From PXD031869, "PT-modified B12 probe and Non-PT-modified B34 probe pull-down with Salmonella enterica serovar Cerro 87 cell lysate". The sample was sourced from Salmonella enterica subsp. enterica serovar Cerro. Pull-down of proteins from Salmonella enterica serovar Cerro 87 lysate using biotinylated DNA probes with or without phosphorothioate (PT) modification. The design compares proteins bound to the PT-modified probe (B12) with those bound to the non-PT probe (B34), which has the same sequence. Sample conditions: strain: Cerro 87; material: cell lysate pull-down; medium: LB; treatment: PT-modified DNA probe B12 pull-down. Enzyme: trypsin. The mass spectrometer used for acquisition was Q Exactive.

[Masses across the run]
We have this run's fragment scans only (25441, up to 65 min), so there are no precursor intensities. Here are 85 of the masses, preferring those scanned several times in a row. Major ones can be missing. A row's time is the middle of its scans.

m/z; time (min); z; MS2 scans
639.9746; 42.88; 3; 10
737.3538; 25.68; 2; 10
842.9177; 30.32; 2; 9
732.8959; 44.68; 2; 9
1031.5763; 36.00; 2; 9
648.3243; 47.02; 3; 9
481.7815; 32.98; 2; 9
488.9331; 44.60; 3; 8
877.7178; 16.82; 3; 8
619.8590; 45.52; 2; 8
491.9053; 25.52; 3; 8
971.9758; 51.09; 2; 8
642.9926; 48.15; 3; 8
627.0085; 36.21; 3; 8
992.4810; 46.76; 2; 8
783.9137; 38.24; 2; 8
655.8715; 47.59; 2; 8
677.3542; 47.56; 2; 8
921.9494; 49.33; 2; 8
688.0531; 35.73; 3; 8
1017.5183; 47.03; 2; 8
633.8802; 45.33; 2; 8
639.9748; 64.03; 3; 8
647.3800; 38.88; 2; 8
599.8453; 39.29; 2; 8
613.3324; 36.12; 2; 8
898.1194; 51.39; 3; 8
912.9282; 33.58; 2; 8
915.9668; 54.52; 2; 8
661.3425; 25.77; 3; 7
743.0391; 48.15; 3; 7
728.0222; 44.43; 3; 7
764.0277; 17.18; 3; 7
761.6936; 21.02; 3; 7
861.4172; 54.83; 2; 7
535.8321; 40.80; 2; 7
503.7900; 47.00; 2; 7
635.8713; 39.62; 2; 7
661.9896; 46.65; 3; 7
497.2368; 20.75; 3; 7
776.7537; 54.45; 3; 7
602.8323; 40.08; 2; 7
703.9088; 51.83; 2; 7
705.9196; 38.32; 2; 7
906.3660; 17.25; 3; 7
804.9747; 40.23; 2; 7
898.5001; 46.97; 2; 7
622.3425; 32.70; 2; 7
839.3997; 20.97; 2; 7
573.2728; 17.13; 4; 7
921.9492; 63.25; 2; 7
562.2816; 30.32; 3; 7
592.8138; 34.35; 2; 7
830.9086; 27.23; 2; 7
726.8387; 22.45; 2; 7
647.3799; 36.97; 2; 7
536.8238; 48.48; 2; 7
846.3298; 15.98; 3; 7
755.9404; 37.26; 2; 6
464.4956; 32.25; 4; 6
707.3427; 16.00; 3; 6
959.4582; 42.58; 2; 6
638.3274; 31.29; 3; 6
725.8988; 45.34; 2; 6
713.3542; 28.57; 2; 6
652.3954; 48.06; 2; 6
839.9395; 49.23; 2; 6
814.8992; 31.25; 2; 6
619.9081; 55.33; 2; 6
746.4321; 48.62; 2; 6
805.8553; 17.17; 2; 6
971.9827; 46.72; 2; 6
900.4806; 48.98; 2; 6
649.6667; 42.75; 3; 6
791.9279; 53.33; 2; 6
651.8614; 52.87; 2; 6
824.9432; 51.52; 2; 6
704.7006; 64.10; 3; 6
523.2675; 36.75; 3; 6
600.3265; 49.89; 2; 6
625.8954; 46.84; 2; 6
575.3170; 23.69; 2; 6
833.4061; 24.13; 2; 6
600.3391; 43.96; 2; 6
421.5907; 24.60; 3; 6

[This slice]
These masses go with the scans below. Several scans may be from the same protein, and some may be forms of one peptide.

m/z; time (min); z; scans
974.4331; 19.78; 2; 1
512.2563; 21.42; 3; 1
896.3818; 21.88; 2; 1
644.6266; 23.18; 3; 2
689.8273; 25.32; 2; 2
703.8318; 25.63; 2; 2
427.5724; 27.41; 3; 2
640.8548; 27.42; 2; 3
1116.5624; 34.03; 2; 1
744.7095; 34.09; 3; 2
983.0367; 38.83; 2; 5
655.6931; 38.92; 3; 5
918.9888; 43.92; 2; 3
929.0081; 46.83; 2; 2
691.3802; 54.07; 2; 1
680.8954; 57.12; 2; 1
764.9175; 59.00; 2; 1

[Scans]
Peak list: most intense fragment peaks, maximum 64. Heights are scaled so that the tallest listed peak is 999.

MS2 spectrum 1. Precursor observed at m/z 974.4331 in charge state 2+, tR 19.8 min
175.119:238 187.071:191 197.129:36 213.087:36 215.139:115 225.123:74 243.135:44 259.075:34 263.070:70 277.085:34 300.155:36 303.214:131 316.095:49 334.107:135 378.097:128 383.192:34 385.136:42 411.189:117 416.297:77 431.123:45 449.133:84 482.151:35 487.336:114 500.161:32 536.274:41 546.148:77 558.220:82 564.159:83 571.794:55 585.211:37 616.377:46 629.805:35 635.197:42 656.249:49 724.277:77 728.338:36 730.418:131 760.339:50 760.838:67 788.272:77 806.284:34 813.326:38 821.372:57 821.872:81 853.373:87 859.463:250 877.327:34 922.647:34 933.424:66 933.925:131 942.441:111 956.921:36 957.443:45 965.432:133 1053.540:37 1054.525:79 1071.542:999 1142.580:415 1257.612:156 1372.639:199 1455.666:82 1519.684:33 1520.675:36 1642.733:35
Leading candidate: ELGEM[Oxidation]DDAPDENEALKR
Confidence: 0.99
Source protein: Lon protease (lon, A0A2T9Q8D3)
Assigned peaks:
175.119,y1
187.071,int GE
213.087,int PD
215.139,a2
225.123,b2-H2O
243.135,b2
259.075,int EM[Oxidation]-H2O
263.070,int M[Oxidation]D
277.085,int EM[Oxidation]
300.155,b3
303.214,y2
316.095,int GEM[Oxidation]-H2O
334.107,int GEM[Oxidation]
378.097,int M[Oxidation]DD
411.189,b4-H2O
416.297,y3
449.133,int GEM[Oxidation]D
487.336,y4
536.274,y9^2+
558.220,b5-H2O
571.794,y10^2+
585.211,int PDENE
616.377,y5
656.249,int PDENEA
728.338,y13-CH4SO^2+
730.418,y6
760.339,y13^2+
760.838,y13^2+ 13C
788.272,b7-H2O
806.284,b7
813.326,b8-CH4SO
821.372,y15-CH4SO^2+
821.872,y15-CH4SO^2+ 13C
853.373,y15^2+
859.463,y7
877.327,b8
942.441,precursor-CH4SO^2+
965.432,precursor-H2O^2+
1053.540,y9-H2O
1054.525,y9-NH3
1071.542,y9
1142.580,y10
1257.612,y11
1372.639,y12
1455.666,y13-CH4SO
1519.684,y13
1520.675,y13 13C

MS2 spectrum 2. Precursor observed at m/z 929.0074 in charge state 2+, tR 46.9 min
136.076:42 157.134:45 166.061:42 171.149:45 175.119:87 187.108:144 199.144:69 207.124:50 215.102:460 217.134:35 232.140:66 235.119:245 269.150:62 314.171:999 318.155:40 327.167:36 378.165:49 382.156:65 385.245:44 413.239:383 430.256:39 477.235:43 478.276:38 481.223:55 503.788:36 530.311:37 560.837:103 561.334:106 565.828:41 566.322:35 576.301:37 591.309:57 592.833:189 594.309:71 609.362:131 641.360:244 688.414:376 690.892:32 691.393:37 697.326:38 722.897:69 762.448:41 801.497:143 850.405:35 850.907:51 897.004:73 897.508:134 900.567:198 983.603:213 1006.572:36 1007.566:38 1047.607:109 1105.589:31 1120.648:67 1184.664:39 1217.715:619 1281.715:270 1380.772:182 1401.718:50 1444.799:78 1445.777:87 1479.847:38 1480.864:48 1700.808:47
Leading candidate: DVVVYPHM[Oxidation]VIPLFVGR
Confidence: 0.99
Source protein: Lon protease (lon, A0A2T9Q8D3)
Assigned peaks:
136.076,imm(Y)
171.149,int VV-CO
175.119,y1
187.108,a2
199.144,int VV
207.124,int PH-CO
215.102,b2
232.140,y2
235.119,int PH
314.171,b3
382.156,int PHM[Oxidation]
385.245,a4
413.239,b4
478.276,y4
481.223,int PHM[Oxidation]V
560.837,y10-CH4SO^2+
561.334,y10-CH4SO^2+ 13C
576.301,b5
592.833,y10^2+
594.309,int PHM[Oxidation]VI
609.362,y11-CH4SO^2+
641.360,y11^2+
688.414,y6
690.892,y12-CH4SO^2+
691.393,y12-CH4SO^2+ 13C
722.897,y12^2+
801.497,y7
897.004,precursor-CH4SO^2+
897.508,precursor-CH4SO^2+ 13C
900.567,y8
983.603,y9-CH4SO
1047.607,y9
1184.664,y10
1217.715,y11-CH4SO
1281.715,y11
1380.772,y12-CH4SO
1479.847,y13-CH4SO

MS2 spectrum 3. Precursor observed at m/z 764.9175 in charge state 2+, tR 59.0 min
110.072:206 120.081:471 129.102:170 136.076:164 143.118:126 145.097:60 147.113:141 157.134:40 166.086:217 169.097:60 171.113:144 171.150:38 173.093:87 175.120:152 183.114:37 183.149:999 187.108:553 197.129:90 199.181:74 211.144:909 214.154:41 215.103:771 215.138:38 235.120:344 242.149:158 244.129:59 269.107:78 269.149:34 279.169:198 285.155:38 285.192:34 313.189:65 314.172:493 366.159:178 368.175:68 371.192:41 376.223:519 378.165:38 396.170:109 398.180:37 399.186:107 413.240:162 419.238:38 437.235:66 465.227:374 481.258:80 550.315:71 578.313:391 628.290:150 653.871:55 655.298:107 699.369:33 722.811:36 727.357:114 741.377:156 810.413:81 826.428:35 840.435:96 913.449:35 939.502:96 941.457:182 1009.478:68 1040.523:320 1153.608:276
Relative to scan 2, this peptide measures about 328.18 Da lighter. Recurring here: that scan's b2, b3 and b4.
Leading candidate: DVVVYPHMVIPLF
Confidence: 0.99
Source protein: Lon protease (lon, A0A2T9Q8D3)
Assigned peaks:
110.072,imm(H)
120.081,imm(F)
136.076,imm(Y)
166.086,y1
183.149,int IP-CO
187.108,a2
211.144,int IP
215.103,b2
235.120,int PH
269.107,int HM
279.169,y2
314.172,b3
366.159,int PHM
368.175,int HMV
376.223,y3
398.180,int YPH
413.240,b4
465.227,int PHMV
481.258,int HMVI
578.313,int PHMVI
810.413,b7
941.457,b8
1040.523,b9
1153.608,b10

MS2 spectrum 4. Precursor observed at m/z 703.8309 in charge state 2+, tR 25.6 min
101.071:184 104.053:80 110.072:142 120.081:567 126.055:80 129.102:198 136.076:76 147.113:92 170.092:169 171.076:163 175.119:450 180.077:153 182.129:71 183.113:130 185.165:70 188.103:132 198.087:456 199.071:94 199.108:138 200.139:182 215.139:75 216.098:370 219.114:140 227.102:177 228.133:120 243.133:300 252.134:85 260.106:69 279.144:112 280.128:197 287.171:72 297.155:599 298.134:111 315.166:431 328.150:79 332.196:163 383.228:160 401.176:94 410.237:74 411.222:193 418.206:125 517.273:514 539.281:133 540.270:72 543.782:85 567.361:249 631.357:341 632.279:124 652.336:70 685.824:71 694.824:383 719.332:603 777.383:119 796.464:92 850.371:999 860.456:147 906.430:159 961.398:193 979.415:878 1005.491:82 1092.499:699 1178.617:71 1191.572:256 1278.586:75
Leading candidate: QSVLEMSDVNER
Confidence: 0.99
Source protein: Lon protease (lon, A0A2T9Q8D3)
Assigned peaks:
101.071,a1
104.053,imm(M)
175.119,y1
188.103,a2
198.087,b2-H2O
199.071,b2-NH3
215.139,int LE-CO
216.098,b2
243.133,int LE
287.171,a3
297.155,b3-H2O
315.166,b3
401.176,y3-NH3
410.237,b4-H2O
411.222,b4-NH3
418.206,y3
517.273,y4
539.281,b5-H2O
540.270,b5-NH3
694.824,precursor-H2O^2+
719.332,y6
850.371,y7
961.398,y8-H2O
979.415,y8
1092.499,y9
1191.572,y10

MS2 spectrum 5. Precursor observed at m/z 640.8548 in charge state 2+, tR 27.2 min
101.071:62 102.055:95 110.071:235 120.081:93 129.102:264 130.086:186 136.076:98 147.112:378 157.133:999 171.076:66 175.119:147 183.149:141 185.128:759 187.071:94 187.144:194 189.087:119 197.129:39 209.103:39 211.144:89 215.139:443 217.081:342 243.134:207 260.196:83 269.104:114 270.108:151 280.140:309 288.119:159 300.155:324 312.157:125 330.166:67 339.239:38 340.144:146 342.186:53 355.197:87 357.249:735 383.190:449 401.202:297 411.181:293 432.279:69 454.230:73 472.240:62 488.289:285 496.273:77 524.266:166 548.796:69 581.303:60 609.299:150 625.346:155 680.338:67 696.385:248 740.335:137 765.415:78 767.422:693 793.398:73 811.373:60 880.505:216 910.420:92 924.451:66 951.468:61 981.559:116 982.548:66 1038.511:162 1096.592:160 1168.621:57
Leading candidate: LADTIAAHMPLK
Confidence: 0.99
Source protein: Lon protease (lon, A0A2T9Q8D3)
Assigned peaks:
110.071,imm(H)
129.102,y1-H2O
130.086,y1-NH3
147.112,y1
157.133,a2
183.149,int PL-CO
185.128,b2
187.071,int AD
187.144,int TI-CO
189.087,int DT-CO
197.129,int TI-H2O
209.103,int AH
211.144,int PL
215.139,int TI
217.081,int DT
260.196,y2
269.104,int HM
270.108,int ADT-H2O
280.140,int AAH
288.119,int ADT
300.155,b3
312.157,int DTI-H2O
330.166,int DTI
339.239,y3-H2O
340.144,int AHM
342.186,int MPL
357.249,y3
383.190,b4-H2O
401.202,b4
411.181,int AAHM
488.289,y4
496.273,b5-H2O
548.796,y10^2+
625.346,y5
696.385,y6
767.422,y7
880.505,y8
924.451,b9
981.559,y9

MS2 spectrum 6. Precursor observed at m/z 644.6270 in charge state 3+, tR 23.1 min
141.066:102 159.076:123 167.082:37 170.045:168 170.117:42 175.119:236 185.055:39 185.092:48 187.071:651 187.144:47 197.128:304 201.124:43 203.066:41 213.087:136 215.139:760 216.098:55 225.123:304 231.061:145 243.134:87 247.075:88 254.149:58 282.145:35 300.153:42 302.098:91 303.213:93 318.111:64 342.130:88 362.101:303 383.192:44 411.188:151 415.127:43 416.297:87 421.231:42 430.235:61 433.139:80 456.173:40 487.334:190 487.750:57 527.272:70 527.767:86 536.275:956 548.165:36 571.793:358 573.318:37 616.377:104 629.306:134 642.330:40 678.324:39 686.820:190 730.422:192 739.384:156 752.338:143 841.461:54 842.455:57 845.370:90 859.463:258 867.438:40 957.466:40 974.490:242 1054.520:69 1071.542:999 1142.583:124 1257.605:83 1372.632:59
Against scan 1, this peptide measures about 15.99 Da lighter. Shared peaks include scan 1's y6, y7, y9, y9^2+, y10, y10^2+, y11 and y12. Shifted by that mass, divided by the ion's charge: scan 1's y13^2+ to 752.338, y15^2+ to 845.370.
Leading candidate: ELGEMDDAPDENEALKR
Confidence: 0.99
Source protein: Lon protease (lon, A0A2T9Q8D3)
Assigned peaks:
159.076,int GE-CO
175.119,y1
185.092,int PD-CO
187.071,int GE
203.066,int DD-CO
213.087,int PD
215.139,a2
225.123,b2-H2O
231.061,int DD
243.134,b2
247.075,int MD
282.145,b3-H2O
300.153,b3
302.098,int DDA
303.213,y2
318.111,int GEM
342.130,int PDE
362.101,int MDD
411.188,b4-H2O
416.297,y3
421.231,y7-H2O^2+
430.235,y7^2+
433.139,int GEMD
456.173,int PDEN
487.334,y4
487.750,y8^2+
527.272,y9-H2O^2+
527.767,y9-NH3^2+
536.275,y9^2+
571.793,y10^2+
616.377,y5
629.306,y11^2+
686.820,y12^2+
730.422,y6
752.338,y13^2+
845.370,y15^2+
859.463,y7
957.466,y8-NH3
974.490,y8
1054.520,y9-NH3
1071.542,y9
1142.583,y10
1257.605,y11
1372.632,y12

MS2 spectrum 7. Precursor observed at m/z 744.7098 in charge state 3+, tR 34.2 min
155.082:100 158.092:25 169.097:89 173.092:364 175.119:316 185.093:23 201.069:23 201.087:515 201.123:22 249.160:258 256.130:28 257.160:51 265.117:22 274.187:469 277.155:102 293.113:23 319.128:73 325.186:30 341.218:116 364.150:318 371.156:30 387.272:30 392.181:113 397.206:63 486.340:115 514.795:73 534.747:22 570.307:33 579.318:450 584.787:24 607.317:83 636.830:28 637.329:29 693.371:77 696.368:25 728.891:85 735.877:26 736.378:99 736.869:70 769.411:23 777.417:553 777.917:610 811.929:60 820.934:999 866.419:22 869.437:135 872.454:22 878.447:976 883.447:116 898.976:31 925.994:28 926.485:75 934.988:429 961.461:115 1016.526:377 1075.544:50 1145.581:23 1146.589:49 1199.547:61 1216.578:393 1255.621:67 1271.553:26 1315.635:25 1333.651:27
Leading candidate: AEYLDSPAIDEREQEVLVR
Confidence: 0.99
Source protein: Lon protease (lon, A0A2T9Q8D3)
Assigned peaks:
158.092,y1-NH3
169.097,int PA
173.092,a2
175.119,y1
185.093,int SP
201.087,b2
249.160,int YL-CO
256.130,int SPA
257.160,y2-NH3
265.117,int EY-CO
274.187,y2
277.155,int YL
293.113,int EY
364.150,b3
371.156,int DSPA
387.272,y3
392.181,int YLD
397.206,int PAID
486.340,y4
514.795,y8^2+
570.307,y9-H2O^2+
579.318,y9^2+
636.830,y10^2+
637.329,y10^2+ 13C
693.371,y11^2+
728.891,y12^2+
777.417,y13^2+
777.917,y13^2+ 13C
811.929,y14-H2O^2+
820.934,y14^2+
869.437,y15-H2O^2+
878.447,y15^2+
934.988,y16^2+
1016.526,y17^2+
1255.621,y10-NH3

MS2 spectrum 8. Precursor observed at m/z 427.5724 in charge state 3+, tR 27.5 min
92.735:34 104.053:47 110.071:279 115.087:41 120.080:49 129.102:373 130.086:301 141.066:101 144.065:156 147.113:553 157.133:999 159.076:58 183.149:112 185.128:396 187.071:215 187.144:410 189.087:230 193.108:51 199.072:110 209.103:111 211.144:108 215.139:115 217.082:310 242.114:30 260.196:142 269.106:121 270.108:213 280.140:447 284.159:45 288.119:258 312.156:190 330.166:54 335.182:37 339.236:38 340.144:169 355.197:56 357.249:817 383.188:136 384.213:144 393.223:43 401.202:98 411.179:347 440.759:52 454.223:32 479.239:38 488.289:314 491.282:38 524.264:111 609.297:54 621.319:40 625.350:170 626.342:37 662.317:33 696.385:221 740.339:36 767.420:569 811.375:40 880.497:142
Same neutral mass as scan 5, at another charge and at about the same time. Shared peaks include scan 5's y1, y2, y3, y4, y5, y6, y7 and y8.
Leading candidate: LADTIAAHMPLK
Confidence: 0.99
Source protein: Lon protease (lon, A0A2T9Q8D3)
Assigned peaks:
104.053,imm(M)
110.071,imm(H)
129.102,y1-H2O
130.086,y1-NH3
147.113,y1
157.133,a2
159.076,int AD-CO
183.149,int PL-CO
185.128,b2
187.071,int AD
187.144,int TI-CO
189.087,int DT-CO
199.072,int DT-H2O
209.103,int AH
211.144,int PL
215.139,int TI
217.082,int DT
260.196,y2
269.106,int HM
270.108,int ADT-H2O
280.140,int AAH
288.119,int ADT
312.156,int DTI-H2O
330.166,int DTI
339.236,y3-H2O
340.144,int AHM
357.249,y3
383.188,b4-H2O
384.213,y7^2+
393.223,int IAAH
401.202,b4
411.179,int AAHM
440.759,y8^2+
479.239,int HMPL
488.289,y4
491.282,y9^2+
625.350,y5
696.385,y6
767.420,y7
880.497,y8

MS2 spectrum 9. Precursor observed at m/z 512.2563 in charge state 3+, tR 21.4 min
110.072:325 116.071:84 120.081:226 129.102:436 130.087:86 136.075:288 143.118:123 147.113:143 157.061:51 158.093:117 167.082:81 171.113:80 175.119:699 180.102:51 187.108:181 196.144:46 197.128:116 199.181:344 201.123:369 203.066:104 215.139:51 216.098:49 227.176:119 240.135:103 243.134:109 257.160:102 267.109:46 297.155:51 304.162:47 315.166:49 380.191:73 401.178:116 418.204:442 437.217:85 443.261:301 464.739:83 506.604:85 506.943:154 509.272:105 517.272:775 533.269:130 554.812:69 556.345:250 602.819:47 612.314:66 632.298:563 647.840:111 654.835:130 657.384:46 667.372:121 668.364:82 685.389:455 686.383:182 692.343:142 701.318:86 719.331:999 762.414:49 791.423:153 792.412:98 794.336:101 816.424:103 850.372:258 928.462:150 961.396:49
Against scan 4, this peptide measures about 128.10 Da heavier. Recurring here: that scan's y1, y3, y4, y6 and y7. Moved by the same mass: scan 4's b3 to 443.261 (b4 here).
Leading candidate: KQSVLEMSDVNER
Confidence: 0.99
Source protein: Lon protease (lon, A0A2T9Q8D3)
Assigned peaks:
120.081,b2-H2O^2+
158.093,y1-NH3
175.119,y1
187.108,int SV
203.066,int SD
215.139,int LE-CO
216.098,int QS
240.135,b2-NH3
243.134,int LE
257.160,b2
297.155,int QSV-H2O
304.162,y2
315.166,int QSV
401.178,y3-NH3
418.204,y3
443.261,b4
517.272,y4
556.345,b5
632.298,y5
667.372,b6-H2O
668.364,b6-NH3
685.389,b6
701.318,y6-H2O
719.331,y6
816.424,b7
850.372,y7
961.396,y8-H2O

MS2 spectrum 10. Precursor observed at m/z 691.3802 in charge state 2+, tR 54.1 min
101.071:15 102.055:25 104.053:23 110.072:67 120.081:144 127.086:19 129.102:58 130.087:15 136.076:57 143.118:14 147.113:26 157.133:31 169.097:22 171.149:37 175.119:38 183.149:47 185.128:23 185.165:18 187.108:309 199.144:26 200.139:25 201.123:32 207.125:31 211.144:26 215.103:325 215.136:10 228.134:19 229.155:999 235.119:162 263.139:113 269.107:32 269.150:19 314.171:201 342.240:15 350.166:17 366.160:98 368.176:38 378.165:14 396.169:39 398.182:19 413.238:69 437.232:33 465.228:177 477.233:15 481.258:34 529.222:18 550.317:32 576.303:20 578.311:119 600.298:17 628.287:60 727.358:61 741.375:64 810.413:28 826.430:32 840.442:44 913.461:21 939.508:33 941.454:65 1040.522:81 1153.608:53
Compared with scan 3, the neutral mass is about 147.07 Da lighter. The peaks in common include that scan's b2, b3, b4, b7, b8, b9 and b10. Shifted by that mass: that scan's y3 to 229.155 (y2 here).
Leading candidate: DVVVYPHMVIPL
Confidence: 0.99
Source protein: Lon protease (lon, A0A2T9Q8D3)
Assigned peaks:
104.053,imm(M)
110.072,imm(H)
136.076,imm(Y)
171.149,int VV-CO
187.108,a2
199.144,int VV
207.125,int PH-CO
211.144,y2-H2O
215.103,b2
229.155,y2
235.119,int PH
263.139,int VY
269.107,int HM
314.171,b3
342.240,y3
366.160,int PHM
368.176,int HMV
398.182,int YPH
413.238,b4
465.228,int PHMV
481.258,int HMVI
529.222,int YPHM
576.303,b5
578.311,int PHMVI
810.413,b7
913.461,a8
941.454,b8
1040.522,b9
1153.608,b10

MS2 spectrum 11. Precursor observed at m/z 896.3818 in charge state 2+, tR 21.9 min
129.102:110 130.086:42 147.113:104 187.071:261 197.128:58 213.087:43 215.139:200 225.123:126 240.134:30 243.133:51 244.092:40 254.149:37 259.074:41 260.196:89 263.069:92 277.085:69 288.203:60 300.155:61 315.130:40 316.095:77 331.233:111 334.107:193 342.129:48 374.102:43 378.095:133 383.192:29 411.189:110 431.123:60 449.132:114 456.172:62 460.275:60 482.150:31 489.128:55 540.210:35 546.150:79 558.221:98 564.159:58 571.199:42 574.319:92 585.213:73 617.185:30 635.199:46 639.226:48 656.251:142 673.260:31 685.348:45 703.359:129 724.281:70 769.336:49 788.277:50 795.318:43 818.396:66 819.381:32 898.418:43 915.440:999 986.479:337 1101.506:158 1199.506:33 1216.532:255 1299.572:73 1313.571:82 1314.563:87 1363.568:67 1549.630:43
Compared with scan 1, the neutral mass is about 156.10 Da lighter. Recurring here: that scan's b2 and b3. Moved by the same mass: that scan's y2 to 147.113 (y1 here), y3 to 260.196 (y2 here), y4 to 331.233 (y3 here), y5 to 460.275 (y4 here), y6 to 574.319 (y5 here).
Leading candidate: ELGEM[Oxidation]DDAPDENEALK
Confidence: 0.99
Source protein: Lon protease (lon, A0A2T9Q8D3)
Assigned peaks:
129.102,y1-H2O
130.086,y1-NH3
147.113,y1
187.071,int GE
213.087,int PD
215.139,a2
225.123,b2-H2O
243.133,b2
244.092,int EN
259.074,int EM[Oxidation]-H2O
260.196,y2
263.069,int M[Oxidation]D
277.085,int EM[Oxidation]
300.155,b3
315.130,int NEA
316.095,int GEM[Oxidation]-H2O
331.233,y3
334.107,int GEM[Oxidation]
342.129,int PDE
378.095,int M[Oxidation]DD
411.189,b4-H2O
449.132,int GEM[Oxidation]D
456.172,int PDEN
460.275,y4
558.221,b5-H2O
574.319,y5
585.213,int PDENE
656.251,int PDENEA
685.348,y6-H2O
703.359,y6
788.277,b7-H2O
898.418,y8-NH3
915.440,y8
986.479,y9
1101.506,y10
1199.506,y11-NH3
1216.532,y11
1299.572,y12-CH4SO
1363.568,y12
1549.630,y14

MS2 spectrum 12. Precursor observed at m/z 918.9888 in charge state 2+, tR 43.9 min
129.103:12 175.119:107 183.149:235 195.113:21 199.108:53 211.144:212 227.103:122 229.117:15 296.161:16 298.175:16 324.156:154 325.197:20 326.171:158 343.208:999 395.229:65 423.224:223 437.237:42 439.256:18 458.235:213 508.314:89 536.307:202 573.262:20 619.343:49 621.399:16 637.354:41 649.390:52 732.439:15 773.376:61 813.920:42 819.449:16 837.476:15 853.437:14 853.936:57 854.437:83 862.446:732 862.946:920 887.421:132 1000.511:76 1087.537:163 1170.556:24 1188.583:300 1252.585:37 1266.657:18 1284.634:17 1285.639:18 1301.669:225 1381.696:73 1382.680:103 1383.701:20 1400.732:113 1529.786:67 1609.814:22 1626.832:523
Leading candidate: IPPEVLTSLNSIDDPAR
Confidence: 0.99
Source protein: Lon protease (lon, A0A2T9Q8D3)
Assigned peaks:
175.119,y1
183.149,a2
195.113,int PP
199.108,int PE-CO
211.144,b2
227.103,int PE
229.117,int EV
324.156,int PPE
325.197,y3-H2O
326.171,int PEV
343.208,y3
423.224,int PPEV
437.237,b4
439.256,int PEVL
458.235,y4
508.314,a5
536.307,b5
573.262,y5
621.399,a6
637.354,int PPEVLT
649.390,b6
773.376,y7
813.920,y15^2+
837.476,b8
853.437,y16-H2O^2+
853.936,y16-NH3^2+
854.437,y16-NH3^2+ 13C
862.446,y16^2+
862.946,y16^2+ 13C
887.421,y8
1000.511,y9
1087.537,y10
1188.583,y11
1284.634,y12-NH3
1285.639,y12-NH3 13C
1301.669,y12
1383.701,y13-NH3
1400.732,y13
1529.786,y14
1609.814,y15-NH3
1626.832,y15

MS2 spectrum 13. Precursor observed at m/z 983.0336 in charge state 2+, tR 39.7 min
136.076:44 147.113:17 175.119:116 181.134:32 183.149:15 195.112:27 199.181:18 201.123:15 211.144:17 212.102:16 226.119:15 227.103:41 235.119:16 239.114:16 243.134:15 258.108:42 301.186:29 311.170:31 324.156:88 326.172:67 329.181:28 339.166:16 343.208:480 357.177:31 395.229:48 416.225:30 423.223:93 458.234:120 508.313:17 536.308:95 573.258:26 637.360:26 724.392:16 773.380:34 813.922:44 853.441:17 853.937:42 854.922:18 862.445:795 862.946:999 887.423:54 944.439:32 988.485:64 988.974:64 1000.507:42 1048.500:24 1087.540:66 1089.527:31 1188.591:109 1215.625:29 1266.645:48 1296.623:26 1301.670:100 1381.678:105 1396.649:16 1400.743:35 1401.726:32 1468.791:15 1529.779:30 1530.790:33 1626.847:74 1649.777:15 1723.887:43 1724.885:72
Relative to scan 12, this peptide measures about 128.09 Da heavier. The peaks in common include scan 12's y10, y11, y12, y13, y14, y15, y15^2+ and y16^2+.
Leading candidate: KIPPEVLTSLNSIDDPAR
Confidence: 0.99
Source protein: Lon protease (lon, A0A2T9Q8D3)
Assigned peaks:
175.119,y1
183.149,int IP-CO
195.112,int PP
201.123,int SL
211.144,int IP
227.103,int PE
324.156,int PPE
326.172,int PEV
343.208,y3
423.223,int PPEV
458.234,y4
536.308,int PPEVL
573.258,y5
637.360,int PPEVLT
773.380,y7
813.922,y15^2+
853.441,y16-H2O^2+
853.937,y16-NH3^2+
862.445,y16^2+
862.946,y16^2+ 13C
887.423,y8
1000.507,y9
1087.540,y10
1188.591,y11
1301.670,y12
1400.743,y13
1529.779,y14
1530.790,y14 13C
1626.847,y15
1723.887,y16
1724.885,y16 13C

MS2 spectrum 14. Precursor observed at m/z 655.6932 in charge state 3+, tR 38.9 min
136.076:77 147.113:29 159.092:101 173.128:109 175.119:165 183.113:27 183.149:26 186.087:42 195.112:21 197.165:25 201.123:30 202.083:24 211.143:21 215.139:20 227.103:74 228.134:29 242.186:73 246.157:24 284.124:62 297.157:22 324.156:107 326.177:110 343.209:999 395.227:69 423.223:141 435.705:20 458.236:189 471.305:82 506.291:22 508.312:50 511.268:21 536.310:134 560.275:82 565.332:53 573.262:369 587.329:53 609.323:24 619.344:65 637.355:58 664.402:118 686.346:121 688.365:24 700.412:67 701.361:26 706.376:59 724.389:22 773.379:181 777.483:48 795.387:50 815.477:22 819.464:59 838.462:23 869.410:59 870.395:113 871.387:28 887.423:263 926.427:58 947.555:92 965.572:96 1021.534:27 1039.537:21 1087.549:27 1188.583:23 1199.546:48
The same neutral mass as scan 13, in a different charge state. The peaks in common include scan 13's y1, y3, y4, y5, y7, y8 and y11.
Leading candidate: KIPPEVLTSLNSIDDPAR
Confidence: 0.99
Source protein: Lon protease (lon, A0A2T9Q8D3)
Assigned peaks:
173.128,int SL-CO
175.119,y1
183.113,int SL-H2O
183.149,int IP-CO
195.112,int PP
201.123,int SL
202.083,int NS
211.143,int IP
215.139,int LT
227.103,int PE
228.134,int LN
242.186,b2
246.157,y2
284.124,int DPA
324.156,int PPE
343.209,y3
423.223,int PPEV
435.705,y8-NH3^2+
458.236,y4
536.310,int PPEVL
565.332,b5
573.262,y5
637.355,int PPEVLT
664.402,b6
686.346,y6
773.379,y7
777.483,b7
869.410,y8-H2O
870.395,y8-NH3
887.423,y8
947.555,b9-H2O
965.572,b9
1188.583,y11

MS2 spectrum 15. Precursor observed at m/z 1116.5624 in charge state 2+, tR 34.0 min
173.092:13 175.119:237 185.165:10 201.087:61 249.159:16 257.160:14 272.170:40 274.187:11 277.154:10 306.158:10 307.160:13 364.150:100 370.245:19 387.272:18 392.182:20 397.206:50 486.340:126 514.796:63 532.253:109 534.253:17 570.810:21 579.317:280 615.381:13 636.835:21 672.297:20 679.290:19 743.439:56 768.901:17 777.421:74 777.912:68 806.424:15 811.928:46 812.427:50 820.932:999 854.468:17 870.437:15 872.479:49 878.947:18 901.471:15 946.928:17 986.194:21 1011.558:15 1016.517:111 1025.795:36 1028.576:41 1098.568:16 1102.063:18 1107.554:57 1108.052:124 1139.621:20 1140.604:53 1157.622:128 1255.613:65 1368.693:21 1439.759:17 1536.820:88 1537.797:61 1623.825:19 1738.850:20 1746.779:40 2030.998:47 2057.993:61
The same neutral mass as scan 7, in a different charge state and at about the same time. The peaks in common include that scan's y2, y3, y4, y9^2+, y10^2+, y13^2+, y14^2+ and y17^2+.
Leading candidate: AEYLDSPAIDEREQEVLVR
Confidence: 0.99
Source protein: Lon protease (lon, A0A2T9Q8D3)
Assigned peaks:
173.092,a2
175.119,y1
201.087,b2
249.159,int YL-CO
257.160,y2-NH3
274.187,y2
277.154,int YL
364.150,b3
370.245,y3-NH3
387.272,y3
392.182,int YLD
397.206,int PAID
486.340,y4
570.810,y9-NH3^2+
579.317,y9^2+
615.381,y5
636.835,y10^2+
679.290,b6
743.439,y6
768.901,y13-NH3^2+
777.421,y13^2+
811.928,y14-H2O^2+
812.427,y14-NH3^2+
820.932,y14^2+
854.468,y7-H2O
872.479,y7
1011.558,y8-NH3
1016.517,y17^2+
1028.576,y8
1107.554,precursor-H2O^2+
1108.052,precursor-NH3^2+
1139.621,y9-H2O
1140.604,y9-NH3
1157.622,y9
1255.613,y10-NH3
1368.693,y11-NH3
1439.759,y12-NH3
1623.825,y14-NH3
1738.850,y15-NH3
1746.779,b15
2057.993,b18

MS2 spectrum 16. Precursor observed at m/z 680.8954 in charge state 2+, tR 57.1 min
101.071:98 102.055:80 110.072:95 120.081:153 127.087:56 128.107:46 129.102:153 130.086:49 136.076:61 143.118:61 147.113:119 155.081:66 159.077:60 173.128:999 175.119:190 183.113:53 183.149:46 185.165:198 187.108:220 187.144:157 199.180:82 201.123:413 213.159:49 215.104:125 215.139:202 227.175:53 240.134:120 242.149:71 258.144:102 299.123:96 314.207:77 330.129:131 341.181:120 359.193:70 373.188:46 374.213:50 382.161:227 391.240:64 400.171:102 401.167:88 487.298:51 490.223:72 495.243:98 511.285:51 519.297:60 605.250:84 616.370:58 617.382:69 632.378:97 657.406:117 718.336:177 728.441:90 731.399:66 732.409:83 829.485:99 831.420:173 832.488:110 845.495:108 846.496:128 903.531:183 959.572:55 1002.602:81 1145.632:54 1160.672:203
Leading candidate: TVGTVASILQMLK
Confidence: 0.99
Source protein: Lon protease (lon, A0A2T9Q8D3)
Assigned peaks:
101.071,imm(Q)
129.102,y1-H2O
130.086,y1-NH3
147.113,y1
173.128,a2
183.113,b2-H2O
201.123,b2
240.134,b3-H2O
258.144,b3
314.207,int SIL
341.181,b4-H2O
359.193,b4
373.188,int LQM
374.213,y3-NH3
391.240,y3
511.285,b6-H2O
519.297,y4
632.378,y5
728.441,y6-NH3
832.488,y7
903.531,y8
1002.602,y9
1160.672,y11

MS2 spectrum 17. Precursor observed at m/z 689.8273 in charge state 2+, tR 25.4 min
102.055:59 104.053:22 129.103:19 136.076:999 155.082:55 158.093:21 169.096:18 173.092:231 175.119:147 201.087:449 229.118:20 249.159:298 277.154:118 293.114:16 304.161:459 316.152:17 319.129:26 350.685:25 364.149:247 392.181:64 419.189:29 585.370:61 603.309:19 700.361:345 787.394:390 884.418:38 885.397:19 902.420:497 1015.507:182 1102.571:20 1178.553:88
Relative to scan 7, the neutral mass is about 853.47 Da lighter. Shared peaks include scan 7's b2, b3 and y1. Moved by the same mass, divided by the ion's charge: that scan's y13^2+ to 350.685 (y6^2+ here).
Leading candidate: AEYLDSPAIDER
Confidence: 0.99
Source protein: Lon protease (lon, A0A2T9Q8D3)
Assigned peaks:
102.055,imm(E)
136.076,imm(Y)
158.093,y1-NH3
169.096,int PA
173.092,a2
175.119,y1
201.087,b2
229.118,int LD
249.159,int YL-CO
277.154,int YL
293.114,int EY
304.161,y2
316.152,int LDS
350.685,y6^2+
364.149,b3
392.181,int YLD
419.189,y3
603.309,y5
700.361,y6
787.394,y7
884.418,y8-H2O
885.397,y8-NH3
902.420,y8
1015.507,y9

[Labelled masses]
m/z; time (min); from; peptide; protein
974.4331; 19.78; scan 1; ELGEM[Oxidation]DDAPDENEALKR; lon
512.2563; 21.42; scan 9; KQSVLEMSDVNER; lon
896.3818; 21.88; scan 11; ELGEM[Oxidation]DDAPDENEALK; lon
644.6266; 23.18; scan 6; ELGEMDDAPDENEALKR; lon
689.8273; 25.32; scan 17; AEYLDSPAIDER; lon
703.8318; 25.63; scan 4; QSVLEMSDVNER; lon
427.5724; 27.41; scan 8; LADTIAAHMPLK; lon
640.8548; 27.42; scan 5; LADTIAAHMPLK; lon
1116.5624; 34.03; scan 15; AEYLDSPAIDEREQEVLVR; lon
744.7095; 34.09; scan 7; AEYLDSPAIDEREQEVLVR; lon
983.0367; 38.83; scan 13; KIPPEVLTSLNSIDDPAR; lon
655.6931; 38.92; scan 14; KIPPEVLTSLNSIDDPAR; lon
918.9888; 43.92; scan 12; IPPEVLTSLNSIDDPAR; lon
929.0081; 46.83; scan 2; DVVVYPHM[Oxidation]VIPLFVGR; lon
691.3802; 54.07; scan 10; DVVVYPHMVIPL; lon
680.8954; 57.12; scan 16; TVGTVASILQMLK; lon
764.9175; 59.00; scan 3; DVVVYPHMVIPLF; lon

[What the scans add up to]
- Scans 1, 2, 3, 4, 5, 6, 7, 8, 9, 10, 11, 12, 13, 14, 15, 16 and 17: 13 peptides of Lon protease (lon, A0A2T9Q8D3). These scans cover residues 18-33, 70-82, 114-132, 147-176, 180-192 and 240-256 of its 784 residues.